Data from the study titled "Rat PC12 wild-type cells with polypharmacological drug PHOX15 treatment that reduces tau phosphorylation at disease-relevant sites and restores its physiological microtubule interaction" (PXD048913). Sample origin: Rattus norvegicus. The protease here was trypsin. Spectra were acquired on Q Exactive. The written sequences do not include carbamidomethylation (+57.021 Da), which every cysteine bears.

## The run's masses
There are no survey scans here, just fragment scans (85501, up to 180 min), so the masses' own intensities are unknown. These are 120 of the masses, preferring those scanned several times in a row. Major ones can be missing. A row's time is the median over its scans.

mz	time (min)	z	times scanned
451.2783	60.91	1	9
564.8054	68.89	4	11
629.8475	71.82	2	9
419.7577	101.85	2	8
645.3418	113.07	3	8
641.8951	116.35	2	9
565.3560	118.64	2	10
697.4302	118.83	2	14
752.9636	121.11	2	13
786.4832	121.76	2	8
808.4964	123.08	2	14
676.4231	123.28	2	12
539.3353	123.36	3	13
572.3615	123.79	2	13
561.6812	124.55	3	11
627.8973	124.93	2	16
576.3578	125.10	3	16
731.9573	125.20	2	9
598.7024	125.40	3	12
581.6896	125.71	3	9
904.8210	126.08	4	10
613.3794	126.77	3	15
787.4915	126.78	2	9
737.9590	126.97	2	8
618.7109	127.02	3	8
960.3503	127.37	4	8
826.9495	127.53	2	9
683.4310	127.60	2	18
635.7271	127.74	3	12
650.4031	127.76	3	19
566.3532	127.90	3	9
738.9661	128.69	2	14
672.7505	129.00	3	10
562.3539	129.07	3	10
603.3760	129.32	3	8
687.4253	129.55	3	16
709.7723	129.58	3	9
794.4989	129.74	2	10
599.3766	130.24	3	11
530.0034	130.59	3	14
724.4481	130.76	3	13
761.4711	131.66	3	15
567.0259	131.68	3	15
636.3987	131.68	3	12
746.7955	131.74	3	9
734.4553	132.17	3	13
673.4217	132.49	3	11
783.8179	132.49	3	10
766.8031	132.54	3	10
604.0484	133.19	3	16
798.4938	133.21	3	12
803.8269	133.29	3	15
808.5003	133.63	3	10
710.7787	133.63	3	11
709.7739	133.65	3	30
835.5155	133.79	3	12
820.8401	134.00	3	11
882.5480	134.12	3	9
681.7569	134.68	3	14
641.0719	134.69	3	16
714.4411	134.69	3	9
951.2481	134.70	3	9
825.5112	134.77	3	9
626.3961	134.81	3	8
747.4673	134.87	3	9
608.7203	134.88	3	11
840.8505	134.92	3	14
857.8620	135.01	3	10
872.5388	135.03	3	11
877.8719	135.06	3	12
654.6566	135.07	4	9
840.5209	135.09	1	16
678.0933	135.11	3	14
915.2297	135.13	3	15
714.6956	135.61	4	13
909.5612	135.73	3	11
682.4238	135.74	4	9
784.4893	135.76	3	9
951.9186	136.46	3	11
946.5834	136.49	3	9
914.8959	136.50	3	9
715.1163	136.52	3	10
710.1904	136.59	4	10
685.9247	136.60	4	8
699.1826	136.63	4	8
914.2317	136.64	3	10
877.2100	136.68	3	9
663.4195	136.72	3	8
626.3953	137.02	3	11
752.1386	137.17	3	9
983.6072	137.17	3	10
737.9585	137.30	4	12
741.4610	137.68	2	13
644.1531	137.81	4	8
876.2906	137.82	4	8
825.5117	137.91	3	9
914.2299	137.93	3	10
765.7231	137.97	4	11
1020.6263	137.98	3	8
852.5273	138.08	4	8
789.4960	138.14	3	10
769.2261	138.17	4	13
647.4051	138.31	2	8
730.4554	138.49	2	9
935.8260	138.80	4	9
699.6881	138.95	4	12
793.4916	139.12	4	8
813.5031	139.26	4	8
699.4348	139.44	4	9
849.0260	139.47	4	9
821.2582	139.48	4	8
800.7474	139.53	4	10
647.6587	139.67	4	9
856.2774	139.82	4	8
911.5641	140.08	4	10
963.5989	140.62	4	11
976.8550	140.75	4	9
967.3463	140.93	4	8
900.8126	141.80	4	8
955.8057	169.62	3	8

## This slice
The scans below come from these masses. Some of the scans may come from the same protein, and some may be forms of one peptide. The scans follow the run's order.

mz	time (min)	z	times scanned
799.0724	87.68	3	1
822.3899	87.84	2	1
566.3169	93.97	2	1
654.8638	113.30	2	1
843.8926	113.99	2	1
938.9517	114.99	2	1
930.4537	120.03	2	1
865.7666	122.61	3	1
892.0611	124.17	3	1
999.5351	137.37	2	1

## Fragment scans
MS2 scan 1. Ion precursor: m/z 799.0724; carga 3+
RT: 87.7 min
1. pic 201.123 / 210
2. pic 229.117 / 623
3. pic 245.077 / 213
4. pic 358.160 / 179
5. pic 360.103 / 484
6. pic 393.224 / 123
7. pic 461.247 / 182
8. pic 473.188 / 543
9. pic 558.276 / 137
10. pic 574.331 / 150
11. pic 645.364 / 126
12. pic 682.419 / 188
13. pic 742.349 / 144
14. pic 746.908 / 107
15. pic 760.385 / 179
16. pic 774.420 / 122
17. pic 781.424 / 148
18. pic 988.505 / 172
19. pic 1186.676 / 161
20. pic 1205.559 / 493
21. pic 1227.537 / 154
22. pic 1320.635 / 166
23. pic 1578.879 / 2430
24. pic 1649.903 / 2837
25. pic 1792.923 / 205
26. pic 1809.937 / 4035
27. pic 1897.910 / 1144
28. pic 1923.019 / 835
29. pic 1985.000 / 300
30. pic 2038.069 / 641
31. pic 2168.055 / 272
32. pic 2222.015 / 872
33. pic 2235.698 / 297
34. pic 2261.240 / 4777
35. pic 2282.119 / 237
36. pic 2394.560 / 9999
First choice: LDEDLCAAPANGGSVSRPPVTLR
Match confidence: 90%
From: Poly(rC) binding protein 4 (Pcbp4, A0A8I5ZYH1)
Fragment assignments:
a2: 201.123
b2: 229.117
b3: 358.160
internal-DED: 360.103
b4: 473.188
y6: 682.419
y16-NH3++: 781.424
b12: 1227.537
y16: 1578.879
y17: 1649.903
y18-NH3: 1792.923
y18: 1809.937
y19: 1923.019
y20: 2038.069
y22: 2282.119

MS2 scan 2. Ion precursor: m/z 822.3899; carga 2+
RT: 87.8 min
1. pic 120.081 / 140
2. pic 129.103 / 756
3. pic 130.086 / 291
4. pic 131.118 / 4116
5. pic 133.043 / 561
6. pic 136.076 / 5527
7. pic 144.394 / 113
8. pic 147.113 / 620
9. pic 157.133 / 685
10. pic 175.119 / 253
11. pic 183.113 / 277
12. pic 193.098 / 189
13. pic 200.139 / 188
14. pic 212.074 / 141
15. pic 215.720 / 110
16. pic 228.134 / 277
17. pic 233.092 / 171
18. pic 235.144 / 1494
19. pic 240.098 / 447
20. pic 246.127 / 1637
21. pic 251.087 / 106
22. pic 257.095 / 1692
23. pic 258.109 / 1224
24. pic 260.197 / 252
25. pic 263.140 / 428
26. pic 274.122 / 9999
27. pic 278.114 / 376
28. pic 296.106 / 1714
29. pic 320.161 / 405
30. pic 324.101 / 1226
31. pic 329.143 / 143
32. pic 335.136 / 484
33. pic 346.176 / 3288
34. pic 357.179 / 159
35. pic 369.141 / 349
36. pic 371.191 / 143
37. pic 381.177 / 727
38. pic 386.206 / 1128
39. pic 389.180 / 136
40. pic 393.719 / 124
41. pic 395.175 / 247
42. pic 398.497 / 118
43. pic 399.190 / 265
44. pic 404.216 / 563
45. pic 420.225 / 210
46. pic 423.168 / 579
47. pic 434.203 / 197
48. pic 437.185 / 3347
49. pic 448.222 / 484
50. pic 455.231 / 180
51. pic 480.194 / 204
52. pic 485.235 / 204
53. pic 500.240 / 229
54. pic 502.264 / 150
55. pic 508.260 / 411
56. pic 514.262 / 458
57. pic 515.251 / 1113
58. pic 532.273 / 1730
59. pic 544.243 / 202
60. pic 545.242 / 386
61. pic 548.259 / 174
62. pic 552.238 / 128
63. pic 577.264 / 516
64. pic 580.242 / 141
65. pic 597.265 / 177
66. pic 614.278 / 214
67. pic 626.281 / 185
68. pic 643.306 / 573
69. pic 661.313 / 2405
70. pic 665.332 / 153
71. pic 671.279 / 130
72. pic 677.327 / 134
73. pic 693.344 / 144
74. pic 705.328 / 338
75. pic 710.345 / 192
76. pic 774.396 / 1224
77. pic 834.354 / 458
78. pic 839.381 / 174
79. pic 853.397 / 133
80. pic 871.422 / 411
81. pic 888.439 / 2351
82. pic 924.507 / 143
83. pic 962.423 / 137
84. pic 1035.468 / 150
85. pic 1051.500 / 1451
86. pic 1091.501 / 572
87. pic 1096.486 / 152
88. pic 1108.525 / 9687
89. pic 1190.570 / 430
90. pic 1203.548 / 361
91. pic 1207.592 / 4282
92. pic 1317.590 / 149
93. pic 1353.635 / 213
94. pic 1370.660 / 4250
First choice: LCYVGYNIEQEQK
Match confidence: 99%
From: Actin-related protein 2 (Actr2, Q5M7U6)
Fragment assignments:
y1-H2O: 129.103
y1-NH3: 130.086
C(cam) immonium: 133.043
Y immonium: 136.076
y1: 147.113
internal-NI-CO: 200.139
internal-NI: 228.134
internal-YV-CO: 235.144
internal-EQ-H2O: 240.098
a2: 246.127
internal-EQ: 258.109
internal-YV: 263.140
b2: 274.122
internal-YN: 278.114
internal-CY-CO: 296.106
internal-YVG: 320.161
internal-CY: 324.101
internal-GYN: 335.136
internal-NIE: 357.179
internal-IEQ: 371.191
y3-H2O: 386.206
y3: 404.216
internal-CYV: 423.168
internal-VGYN: 434.203
b3: 437.185
internal-GYNI: 448.222
internal-CYVG: 480.194
internal-NIEQ: 485.235
y4-H2O: 514.262
y4-NH3: 515.251
y4: 532.273
y5-H2O: 643.306
y5: 661.313
y11-NH3++: 677.327
y6: 774.396
y7-NH3: 871.422
y7: 888.439
y8: 1051.500
y9-NH3: 1091.501
y9: 1108.525
y10-NH3: 1190.570
y10: 1207.592
y11-NH3: 1353.635
y11: 1370.660

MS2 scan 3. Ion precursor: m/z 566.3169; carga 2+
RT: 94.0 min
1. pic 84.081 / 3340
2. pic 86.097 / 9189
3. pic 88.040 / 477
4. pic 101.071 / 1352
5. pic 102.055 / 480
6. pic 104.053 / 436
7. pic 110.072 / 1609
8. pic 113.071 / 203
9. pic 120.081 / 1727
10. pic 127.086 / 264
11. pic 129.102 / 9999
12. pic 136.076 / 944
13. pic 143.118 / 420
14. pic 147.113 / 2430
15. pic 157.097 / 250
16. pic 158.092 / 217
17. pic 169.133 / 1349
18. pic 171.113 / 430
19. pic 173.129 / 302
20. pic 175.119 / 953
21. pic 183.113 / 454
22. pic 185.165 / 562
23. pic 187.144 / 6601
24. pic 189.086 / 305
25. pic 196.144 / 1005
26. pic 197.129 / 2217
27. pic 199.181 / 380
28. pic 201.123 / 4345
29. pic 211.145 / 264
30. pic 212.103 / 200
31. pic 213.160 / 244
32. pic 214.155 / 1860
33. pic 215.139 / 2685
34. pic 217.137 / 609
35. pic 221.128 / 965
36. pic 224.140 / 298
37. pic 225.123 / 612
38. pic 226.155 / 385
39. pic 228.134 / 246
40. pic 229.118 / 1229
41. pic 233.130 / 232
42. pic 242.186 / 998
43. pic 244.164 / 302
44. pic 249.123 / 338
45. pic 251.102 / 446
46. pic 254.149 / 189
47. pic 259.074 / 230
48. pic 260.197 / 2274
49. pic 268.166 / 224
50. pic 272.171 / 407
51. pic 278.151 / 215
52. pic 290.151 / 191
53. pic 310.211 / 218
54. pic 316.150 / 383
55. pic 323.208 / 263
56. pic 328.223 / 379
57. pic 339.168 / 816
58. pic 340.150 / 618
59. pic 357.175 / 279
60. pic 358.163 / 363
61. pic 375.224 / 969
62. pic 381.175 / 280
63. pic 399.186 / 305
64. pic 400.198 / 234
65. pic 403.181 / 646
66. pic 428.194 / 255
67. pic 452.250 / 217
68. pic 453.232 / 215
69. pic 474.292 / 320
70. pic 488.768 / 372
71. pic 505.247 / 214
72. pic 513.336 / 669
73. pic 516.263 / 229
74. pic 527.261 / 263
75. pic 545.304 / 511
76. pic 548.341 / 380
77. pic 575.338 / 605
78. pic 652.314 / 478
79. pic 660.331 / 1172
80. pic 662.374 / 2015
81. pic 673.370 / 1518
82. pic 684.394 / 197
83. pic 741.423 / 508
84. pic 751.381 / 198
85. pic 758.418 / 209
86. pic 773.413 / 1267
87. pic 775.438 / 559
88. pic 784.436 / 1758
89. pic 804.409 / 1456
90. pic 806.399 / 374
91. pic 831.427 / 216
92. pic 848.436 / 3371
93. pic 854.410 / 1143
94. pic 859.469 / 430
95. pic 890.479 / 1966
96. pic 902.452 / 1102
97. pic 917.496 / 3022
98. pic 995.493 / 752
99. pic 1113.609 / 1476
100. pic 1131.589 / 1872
First choice: QIDLSTVDLK
Match confidence: 90%
Fragment assignments:
K-NH3 immonium: 84.081
L/I immonium: 86.097
D immonium: 88.040
a1: 101.071
y1-H2O: 129.102
y1: 147.113
a2: 214.155
b2-H2O: 224.140
b2-NH3: 225.123
y2-H2O: 242.186
y2: 260.197
internal-DLS: 316.150
b3-H2O: 339.168
b3-NH3: 340.150
b3: 357.175
y3: 375.224
internal-STVD: 403.181
b4-H2O: 452.250
b4-NH3: 453.232
y4: 474.292
y5: 575.338
y6: 662.374
y7-NH3: 758.418
y8: 890.479
Looks chimeric with: TILMCGPLVK (2+, m/z 566.32): b2 215.139, b3 328.223, y5 513.336, y6 673.370, y7 804.409, y8 917.496

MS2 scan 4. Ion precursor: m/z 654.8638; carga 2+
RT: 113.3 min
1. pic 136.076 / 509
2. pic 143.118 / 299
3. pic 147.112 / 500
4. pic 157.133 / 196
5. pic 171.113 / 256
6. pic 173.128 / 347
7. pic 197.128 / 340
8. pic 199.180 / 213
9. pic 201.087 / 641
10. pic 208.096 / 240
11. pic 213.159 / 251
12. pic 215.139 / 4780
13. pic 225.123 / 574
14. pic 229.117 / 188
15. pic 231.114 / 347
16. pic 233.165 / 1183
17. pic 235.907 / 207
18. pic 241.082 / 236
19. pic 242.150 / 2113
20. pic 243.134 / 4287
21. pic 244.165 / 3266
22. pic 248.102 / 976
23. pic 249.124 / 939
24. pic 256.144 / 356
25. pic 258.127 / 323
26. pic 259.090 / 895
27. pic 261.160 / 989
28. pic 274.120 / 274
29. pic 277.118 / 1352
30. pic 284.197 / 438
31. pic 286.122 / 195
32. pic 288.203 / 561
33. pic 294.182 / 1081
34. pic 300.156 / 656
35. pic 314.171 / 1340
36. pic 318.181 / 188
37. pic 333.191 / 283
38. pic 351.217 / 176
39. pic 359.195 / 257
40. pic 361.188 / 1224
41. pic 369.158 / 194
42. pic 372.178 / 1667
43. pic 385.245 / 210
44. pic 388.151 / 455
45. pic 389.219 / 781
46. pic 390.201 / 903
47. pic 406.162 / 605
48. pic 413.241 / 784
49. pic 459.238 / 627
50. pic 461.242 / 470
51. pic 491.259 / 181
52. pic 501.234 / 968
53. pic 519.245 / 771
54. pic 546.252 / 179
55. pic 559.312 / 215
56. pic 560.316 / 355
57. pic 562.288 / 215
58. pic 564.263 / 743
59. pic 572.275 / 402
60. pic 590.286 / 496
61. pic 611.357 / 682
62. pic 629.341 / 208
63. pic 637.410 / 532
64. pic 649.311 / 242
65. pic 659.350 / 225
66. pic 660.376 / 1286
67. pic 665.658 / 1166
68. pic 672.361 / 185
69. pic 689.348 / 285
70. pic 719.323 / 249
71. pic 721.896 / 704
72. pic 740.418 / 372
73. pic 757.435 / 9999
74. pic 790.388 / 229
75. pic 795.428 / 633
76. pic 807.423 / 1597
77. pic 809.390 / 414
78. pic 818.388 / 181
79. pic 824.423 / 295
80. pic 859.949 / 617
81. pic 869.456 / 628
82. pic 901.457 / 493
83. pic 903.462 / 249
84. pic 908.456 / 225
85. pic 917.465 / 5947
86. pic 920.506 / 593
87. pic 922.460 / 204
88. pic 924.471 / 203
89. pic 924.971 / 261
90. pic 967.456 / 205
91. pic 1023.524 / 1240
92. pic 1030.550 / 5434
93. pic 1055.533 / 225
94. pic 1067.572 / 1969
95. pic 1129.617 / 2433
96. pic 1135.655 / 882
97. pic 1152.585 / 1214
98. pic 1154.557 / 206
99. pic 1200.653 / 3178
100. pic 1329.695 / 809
First choice: LQFIFTSIDPK
Match confidence: 90%
From: Kinetochore protein Spc25 (Spc25, Q5M856)
Fragment assignments:
y1: 147.112
b2-NH3: 225.123
b2: 242.150
y2: 244.165
y3: 359.195
b3: 389.219
y5: 559.312
y7-NH3: 790.388
y7: 807.423
y8: 920.506
y9: 1067.572
Looks chimeric with: IEEFLEAVLCPPRYPK (3+, m/z 654.35): b2 243.134, b3 372.178, b4 519.245, y6 757.435, y7 917.465, y8 1030.550, y9 1129.617, y10 1200.653, y11 1329.695

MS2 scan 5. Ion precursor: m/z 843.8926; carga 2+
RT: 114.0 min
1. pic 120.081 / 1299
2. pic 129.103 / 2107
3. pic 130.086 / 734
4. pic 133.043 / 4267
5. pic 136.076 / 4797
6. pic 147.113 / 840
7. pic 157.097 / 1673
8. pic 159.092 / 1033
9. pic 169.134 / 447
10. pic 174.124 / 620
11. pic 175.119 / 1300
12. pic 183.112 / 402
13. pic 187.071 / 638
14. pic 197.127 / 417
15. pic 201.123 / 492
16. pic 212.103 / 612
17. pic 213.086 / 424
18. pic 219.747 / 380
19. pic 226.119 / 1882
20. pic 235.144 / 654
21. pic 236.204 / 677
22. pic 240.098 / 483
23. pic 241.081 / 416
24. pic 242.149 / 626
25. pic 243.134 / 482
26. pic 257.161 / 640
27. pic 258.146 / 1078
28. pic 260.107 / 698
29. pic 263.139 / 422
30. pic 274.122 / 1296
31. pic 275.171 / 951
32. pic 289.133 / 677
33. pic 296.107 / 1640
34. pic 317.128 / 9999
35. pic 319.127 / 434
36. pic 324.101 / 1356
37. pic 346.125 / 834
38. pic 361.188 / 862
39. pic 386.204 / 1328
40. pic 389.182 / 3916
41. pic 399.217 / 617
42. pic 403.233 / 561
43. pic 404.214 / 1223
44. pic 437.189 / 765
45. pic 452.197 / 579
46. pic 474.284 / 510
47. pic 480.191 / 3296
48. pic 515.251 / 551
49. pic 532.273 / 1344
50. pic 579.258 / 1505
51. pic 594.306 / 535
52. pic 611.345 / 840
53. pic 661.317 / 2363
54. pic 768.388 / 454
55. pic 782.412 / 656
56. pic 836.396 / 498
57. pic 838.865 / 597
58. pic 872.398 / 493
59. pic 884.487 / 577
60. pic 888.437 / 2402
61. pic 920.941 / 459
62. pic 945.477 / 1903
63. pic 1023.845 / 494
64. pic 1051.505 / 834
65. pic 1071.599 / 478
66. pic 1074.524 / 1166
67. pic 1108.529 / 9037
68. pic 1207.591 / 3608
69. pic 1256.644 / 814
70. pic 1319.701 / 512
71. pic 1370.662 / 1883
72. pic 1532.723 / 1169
Against scan 2, the neutral mass is about 43.01 Da heavier. The peaks in common include that scan's y3, y4, y5, y7, y8, y9, y10 and y11. Moved by the same mass: that scan's b2 to 317.128, b3 to 480.191.
First choice: (+43.01)-LCYVGYNIEQEQK
Match confidence: 90%
From: Actin-related protein 2 (Actr2, Q5M7U6)
Fragment assignments:
a1: 129.103
y1-NH3: 130.086
C(cam) immonium: 133.043
Y immonium: 136.076
y1: 147.113
b1: 157.097
internal-YV-CO: 235.144
internal-IE: 243.134
y2-H2O: 257.161
y2-NH3: 258.146
internal-YV: 263.139
y2: 275.171
a2: 289.133
internal-CY-CO: 296.107
b2: 317.128
internal-CY: 324.101
y3-H2O: 386.204
y3: 404.214
a3: 452.197
b3: 480.191
y4-NH3: 515.251
y4: 532.273
b4: 579.258
y5: 661.317
y7: 888.437
y8: 1051.505
y9: 1108.529
y10: 1207.591
y11: 1370.662

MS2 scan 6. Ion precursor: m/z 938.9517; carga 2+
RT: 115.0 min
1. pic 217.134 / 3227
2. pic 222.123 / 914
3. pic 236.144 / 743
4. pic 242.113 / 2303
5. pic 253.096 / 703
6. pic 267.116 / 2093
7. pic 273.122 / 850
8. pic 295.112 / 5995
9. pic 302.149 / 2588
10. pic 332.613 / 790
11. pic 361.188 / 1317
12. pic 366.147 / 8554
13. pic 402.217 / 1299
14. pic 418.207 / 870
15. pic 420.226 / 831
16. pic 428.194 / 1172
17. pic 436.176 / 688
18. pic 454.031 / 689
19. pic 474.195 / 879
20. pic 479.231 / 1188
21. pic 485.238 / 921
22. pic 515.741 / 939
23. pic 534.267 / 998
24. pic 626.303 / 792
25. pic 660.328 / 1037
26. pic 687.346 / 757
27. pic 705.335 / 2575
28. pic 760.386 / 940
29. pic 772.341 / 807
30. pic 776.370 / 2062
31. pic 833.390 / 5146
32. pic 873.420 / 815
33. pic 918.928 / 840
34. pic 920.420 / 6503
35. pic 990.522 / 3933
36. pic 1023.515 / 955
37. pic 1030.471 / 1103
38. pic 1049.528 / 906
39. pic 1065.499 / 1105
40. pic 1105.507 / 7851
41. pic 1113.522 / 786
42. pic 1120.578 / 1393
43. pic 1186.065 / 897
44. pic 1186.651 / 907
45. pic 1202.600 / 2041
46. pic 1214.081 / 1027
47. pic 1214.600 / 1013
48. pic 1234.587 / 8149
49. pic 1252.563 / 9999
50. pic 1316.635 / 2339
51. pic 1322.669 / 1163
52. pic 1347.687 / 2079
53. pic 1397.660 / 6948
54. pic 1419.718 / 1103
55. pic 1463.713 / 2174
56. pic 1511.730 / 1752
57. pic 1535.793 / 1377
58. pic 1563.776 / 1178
First choice: M(+15.99)FAIYDGFDGLANGQIK at M+1
Match confidence: 50%
From: ATP-dependent 6-phosphofructokinase, platelet type (Pfkp, P47860), if the peptide is right
Fragment assignments:
a2: 267.116
b2: 295.112
b3-CH4SO: 302.149
b3: 366.147
b4: 479.231
y12: 1234.587
y13: 1397.660
y15-H2O: 1563.776

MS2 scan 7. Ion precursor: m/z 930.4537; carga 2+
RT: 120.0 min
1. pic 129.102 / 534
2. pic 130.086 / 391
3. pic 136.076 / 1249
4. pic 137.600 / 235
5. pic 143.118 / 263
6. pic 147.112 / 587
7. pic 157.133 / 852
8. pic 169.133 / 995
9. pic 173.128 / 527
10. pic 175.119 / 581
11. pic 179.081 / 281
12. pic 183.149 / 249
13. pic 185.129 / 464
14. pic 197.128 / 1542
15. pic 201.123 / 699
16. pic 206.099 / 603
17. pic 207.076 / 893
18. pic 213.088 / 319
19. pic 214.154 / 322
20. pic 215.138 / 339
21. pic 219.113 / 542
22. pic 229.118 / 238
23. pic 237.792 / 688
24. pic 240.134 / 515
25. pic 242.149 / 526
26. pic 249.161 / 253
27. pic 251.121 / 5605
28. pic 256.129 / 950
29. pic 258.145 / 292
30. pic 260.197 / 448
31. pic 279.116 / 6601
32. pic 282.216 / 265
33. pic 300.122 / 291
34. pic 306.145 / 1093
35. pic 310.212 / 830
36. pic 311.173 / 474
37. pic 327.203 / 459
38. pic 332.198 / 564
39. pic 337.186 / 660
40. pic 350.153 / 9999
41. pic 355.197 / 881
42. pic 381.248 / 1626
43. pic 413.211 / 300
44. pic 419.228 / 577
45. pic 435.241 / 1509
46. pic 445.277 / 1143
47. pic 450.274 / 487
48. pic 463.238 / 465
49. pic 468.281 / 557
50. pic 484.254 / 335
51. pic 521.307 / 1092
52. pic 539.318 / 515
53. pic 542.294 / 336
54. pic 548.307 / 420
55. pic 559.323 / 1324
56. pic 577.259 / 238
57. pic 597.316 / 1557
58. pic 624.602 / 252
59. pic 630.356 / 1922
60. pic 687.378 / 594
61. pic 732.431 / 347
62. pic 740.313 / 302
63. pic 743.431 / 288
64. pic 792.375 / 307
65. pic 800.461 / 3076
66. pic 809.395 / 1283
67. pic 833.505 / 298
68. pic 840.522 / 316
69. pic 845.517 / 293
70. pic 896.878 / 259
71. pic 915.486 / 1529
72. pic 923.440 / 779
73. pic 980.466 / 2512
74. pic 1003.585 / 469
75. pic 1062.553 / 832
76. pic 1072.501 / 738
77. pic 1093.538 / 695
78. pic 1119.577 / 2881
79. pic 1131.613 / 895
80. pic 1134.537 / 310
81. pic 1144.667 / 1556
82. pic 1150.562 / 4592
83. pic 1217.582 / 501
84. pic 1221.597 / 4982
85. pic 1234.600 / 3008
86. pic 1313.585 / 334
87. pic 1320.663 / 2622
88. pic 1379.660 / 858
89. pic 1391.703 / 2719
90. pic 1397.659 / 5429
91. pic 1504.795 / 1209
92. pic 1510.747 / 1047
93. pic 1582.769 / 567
First choice: MFAIYDGFDGLANGQIK
Match confidence: 99%
From: ATP-dependent 6-phosphofructokinase, platelet type (Pfkp, P47860)
Fragment assignments:
y1-H2O: 129.102
y1-NH3: 130.086
Y immonium: 136.076
y1: 147.112
internal-AI-CO: 157.133
internal-AI: 185.129
internal-QI-CO: 214.154
internal-FA: 219.113
internal-QI: 242.149
a2: 251.121
y2: 260.197
b2: 279.116
internal-FAI: 332.198
b3: 350.153
internal-NGQI: 413.211
a4: 435.241
y4: 445.277
b4: 463.238
y5-NH3: 542.294
y5: 559.323
y6: 630.356
y7: 743.431
y8: 800.461
y9: 915.486
y10: 1062.553
y11: 1119.577
y12-NH3: 1217.582
y12: 1234.600
y13-H2O: 1379.660
y13: 1397.659
y14: 1510.747

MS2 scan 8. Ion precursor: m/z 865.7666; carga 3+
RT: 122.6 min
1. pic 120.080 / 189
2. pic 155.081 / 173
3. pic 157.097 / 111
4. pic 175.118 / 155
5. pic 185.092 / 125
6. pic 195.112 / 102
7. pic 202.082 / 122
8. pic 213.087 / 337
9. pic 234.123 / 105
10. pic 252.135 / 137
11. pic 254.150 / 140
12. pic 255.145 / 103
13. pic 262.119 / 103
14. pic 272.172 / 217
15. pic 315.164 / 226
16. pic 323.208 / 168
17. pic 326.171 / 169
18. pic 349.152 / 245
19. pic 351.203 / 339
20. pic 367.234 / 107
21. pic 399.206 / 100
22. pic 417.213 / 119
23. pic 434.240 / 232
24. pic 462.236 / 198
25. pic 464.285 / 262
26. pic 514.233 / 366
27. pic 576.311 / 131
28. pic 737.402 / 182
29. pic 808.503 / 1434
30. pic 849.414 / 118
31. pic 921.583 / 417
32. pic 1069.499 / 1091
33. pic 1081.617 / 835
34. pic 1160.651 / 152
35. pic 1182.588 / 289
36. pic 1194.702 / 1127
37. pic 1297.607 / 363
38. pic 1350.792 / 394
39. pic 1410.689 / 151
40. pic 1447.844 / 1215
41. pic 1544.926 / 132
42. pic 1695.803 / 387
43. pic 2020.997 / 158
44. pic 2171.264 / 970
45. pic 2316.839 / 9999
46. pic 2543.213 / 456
First choice: LSNFLPDLPGMIDLPGSHDNSSLR
Match confidence: 90%
From: Mediator of RNA polymerase II transcription subunit 19 (Med19, D3ZAP1)
Fragment assignments:
F immonium: 120.080
y1: 175.118
b3: 315.164
a4: 434.240
b4: 462.236
y5: 576.311
y10: 1069.499
y11: 1182.588
y12: 1297.607
y13: 1410.689
y16: 1695.803
y19: 2020.997
Looks chimeric with: VSPPGVLCLPVLNIPR (2+, m/z 866.00): y2 272.172, y7 808.503, y8 921.583, y9 1081.617, y10 1194.702, y12 1350.792, y13 1447.844

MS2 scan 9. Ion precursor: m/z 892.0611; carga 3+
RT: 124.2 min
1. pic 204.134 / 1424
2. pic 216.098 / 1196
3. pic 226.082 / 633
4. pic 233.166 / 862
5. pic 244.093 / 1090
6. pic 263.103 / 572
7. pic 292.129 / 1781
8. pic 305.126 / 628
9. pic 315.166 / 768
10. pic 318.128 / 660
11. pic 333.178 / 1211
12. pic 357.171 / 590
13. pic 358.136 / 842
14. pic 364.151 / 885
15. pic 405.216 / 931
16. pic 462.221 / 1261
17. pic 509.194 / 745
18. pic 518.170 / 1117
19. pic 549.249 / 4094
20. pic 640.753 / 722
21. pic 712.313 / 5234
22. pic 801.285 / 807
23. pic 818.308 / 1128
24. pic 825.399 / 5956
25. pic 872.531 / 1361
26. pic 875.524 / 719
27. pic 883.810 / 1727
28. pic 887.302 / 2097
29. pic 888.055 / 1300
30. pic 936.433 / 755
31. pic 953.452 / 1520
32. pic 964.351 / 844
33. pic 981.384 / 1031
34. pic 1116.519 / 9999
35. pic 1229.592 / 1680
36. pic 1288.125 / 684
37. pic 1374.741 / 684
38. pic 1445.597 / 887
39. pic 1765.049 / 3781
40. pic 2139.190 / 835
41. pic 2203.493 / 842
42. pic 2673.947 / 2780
First choice: NENCSVNYTTDFIYQLYSEEGK
Match confidence: 99%
From: ATP-dependent 6-phosphofructokinase, platelet type (Pfkp, P47860)
Fragment assignments:
y2: 204.134
a2: 216.098
b2-H2O: 226.082
b2: 244.093
internal-DF: 263.103
internal-YQ: 292.129
y3-H2O: 315.166
internal-TTD: 318.128
y3: 333.178
b3: 358.136
internal-TDF: 364.151
internal-IYQ: 405.216
y4: 462.221
b4: 518.170
y5: 549.249
y6: 712.313
b7-NH3: 801.285
b7: 818.308
y7: 825.399
y8-NH3: 936.433
y8: 953.452
b8-NH3: 964.351
b8: 981.384
y9: 1116.519
y10: 1229.592

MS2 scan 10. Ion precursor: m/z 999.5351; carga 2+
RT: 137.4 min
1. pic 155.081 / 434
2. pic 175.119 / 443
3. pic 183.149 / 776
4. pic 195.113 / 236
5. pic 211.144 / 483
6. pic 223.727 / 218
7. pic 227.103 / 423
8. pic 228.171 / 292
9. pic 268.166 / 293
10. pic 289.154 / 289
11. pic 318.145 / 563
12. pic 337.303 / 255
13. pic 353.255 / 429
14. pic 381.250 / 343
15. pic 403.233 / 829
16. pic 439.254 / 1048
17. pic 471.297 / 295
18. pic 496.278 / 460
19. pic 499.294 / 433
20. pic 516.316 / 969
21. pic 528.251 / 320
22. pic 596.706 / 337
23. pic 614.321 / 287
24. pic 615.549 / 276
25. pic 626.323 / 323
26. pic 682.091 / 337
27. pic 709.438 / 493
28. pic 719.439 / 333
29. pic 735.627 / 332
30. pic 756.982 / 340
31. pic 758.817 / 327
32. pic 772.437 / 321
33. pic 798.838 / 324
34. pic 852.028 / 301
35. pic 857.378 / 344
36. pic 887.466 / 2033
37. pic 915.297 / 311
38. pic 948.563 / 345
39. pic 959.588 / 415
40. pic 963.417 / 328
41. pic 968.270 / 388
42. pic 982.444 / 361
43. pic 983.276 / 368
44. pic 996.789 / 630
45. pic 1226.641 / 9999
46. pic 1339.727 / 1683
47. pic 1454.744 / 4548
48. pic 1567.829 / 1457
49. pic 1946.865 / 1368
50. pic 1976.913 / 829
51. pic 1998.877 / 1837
First choice: YGPLLDLPELPFPELER
Match confidence: 90%
From: Remodeling and spacing factor 1 (Rsf1, D3ZGQ8)
Fragment assignments:
internal-GP: 155.081
y1: 175.119
internal-PL-CO: 183.149
internal-PL: 211.144
internal-PE: 227.103
internal-GPL: 268.166
b3: 318.145
internal-GPLL: 381.250
internal-PLLD: 439.254
y5-NH3: 626.323
y7: 887.466
y10: 1226.641
y11: 1339.727
y12: 1454.744
y13: 1567.829

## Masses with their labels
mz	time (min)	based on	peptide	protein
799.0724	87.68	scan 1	LDEDLCAAPANGGSVSRPPVTLR	Pcbp4
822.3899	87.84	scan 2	LCYVGYNIEQEQK	Actr2
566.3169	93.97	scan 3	QIDLSTVDLK	-
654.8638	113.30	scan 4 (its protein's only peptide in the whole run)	LQFIFTSIDPK	Spc25 (rests on one peptide)
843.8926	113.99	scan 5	(+43.01)-LCYVGYNIEQEQK	Actr2
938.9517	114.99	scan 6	M(+15.99)FAIYDGFDGLANGQIK at M+1 (uncertain)	Pfkp, if the peptide is right
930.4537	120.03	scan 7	MFAIYDGFDGLANGQIK	Pfkp
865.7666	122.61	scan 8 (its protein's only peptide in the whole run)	LSNFLPDLPGMIDLPGSHDNSSLR	Med19 (rests on one peptide)
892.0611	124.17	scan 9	NENCSVNYTTDFIYQLYSEEGK	Pfkp
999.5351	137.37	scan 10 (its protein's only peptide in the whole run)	YGPLLDLPELPFPELER	Rsf1 (rests on one peptide)

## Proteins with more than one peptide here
- Scans 7 and 9: 2 peptides of ATP-dependent 6-phosphofructokinase, platelet type (Pfkp, P47860). These scans cover residues 443-459 and 638-659 of its 788 residues. Scan 6 may belong here too.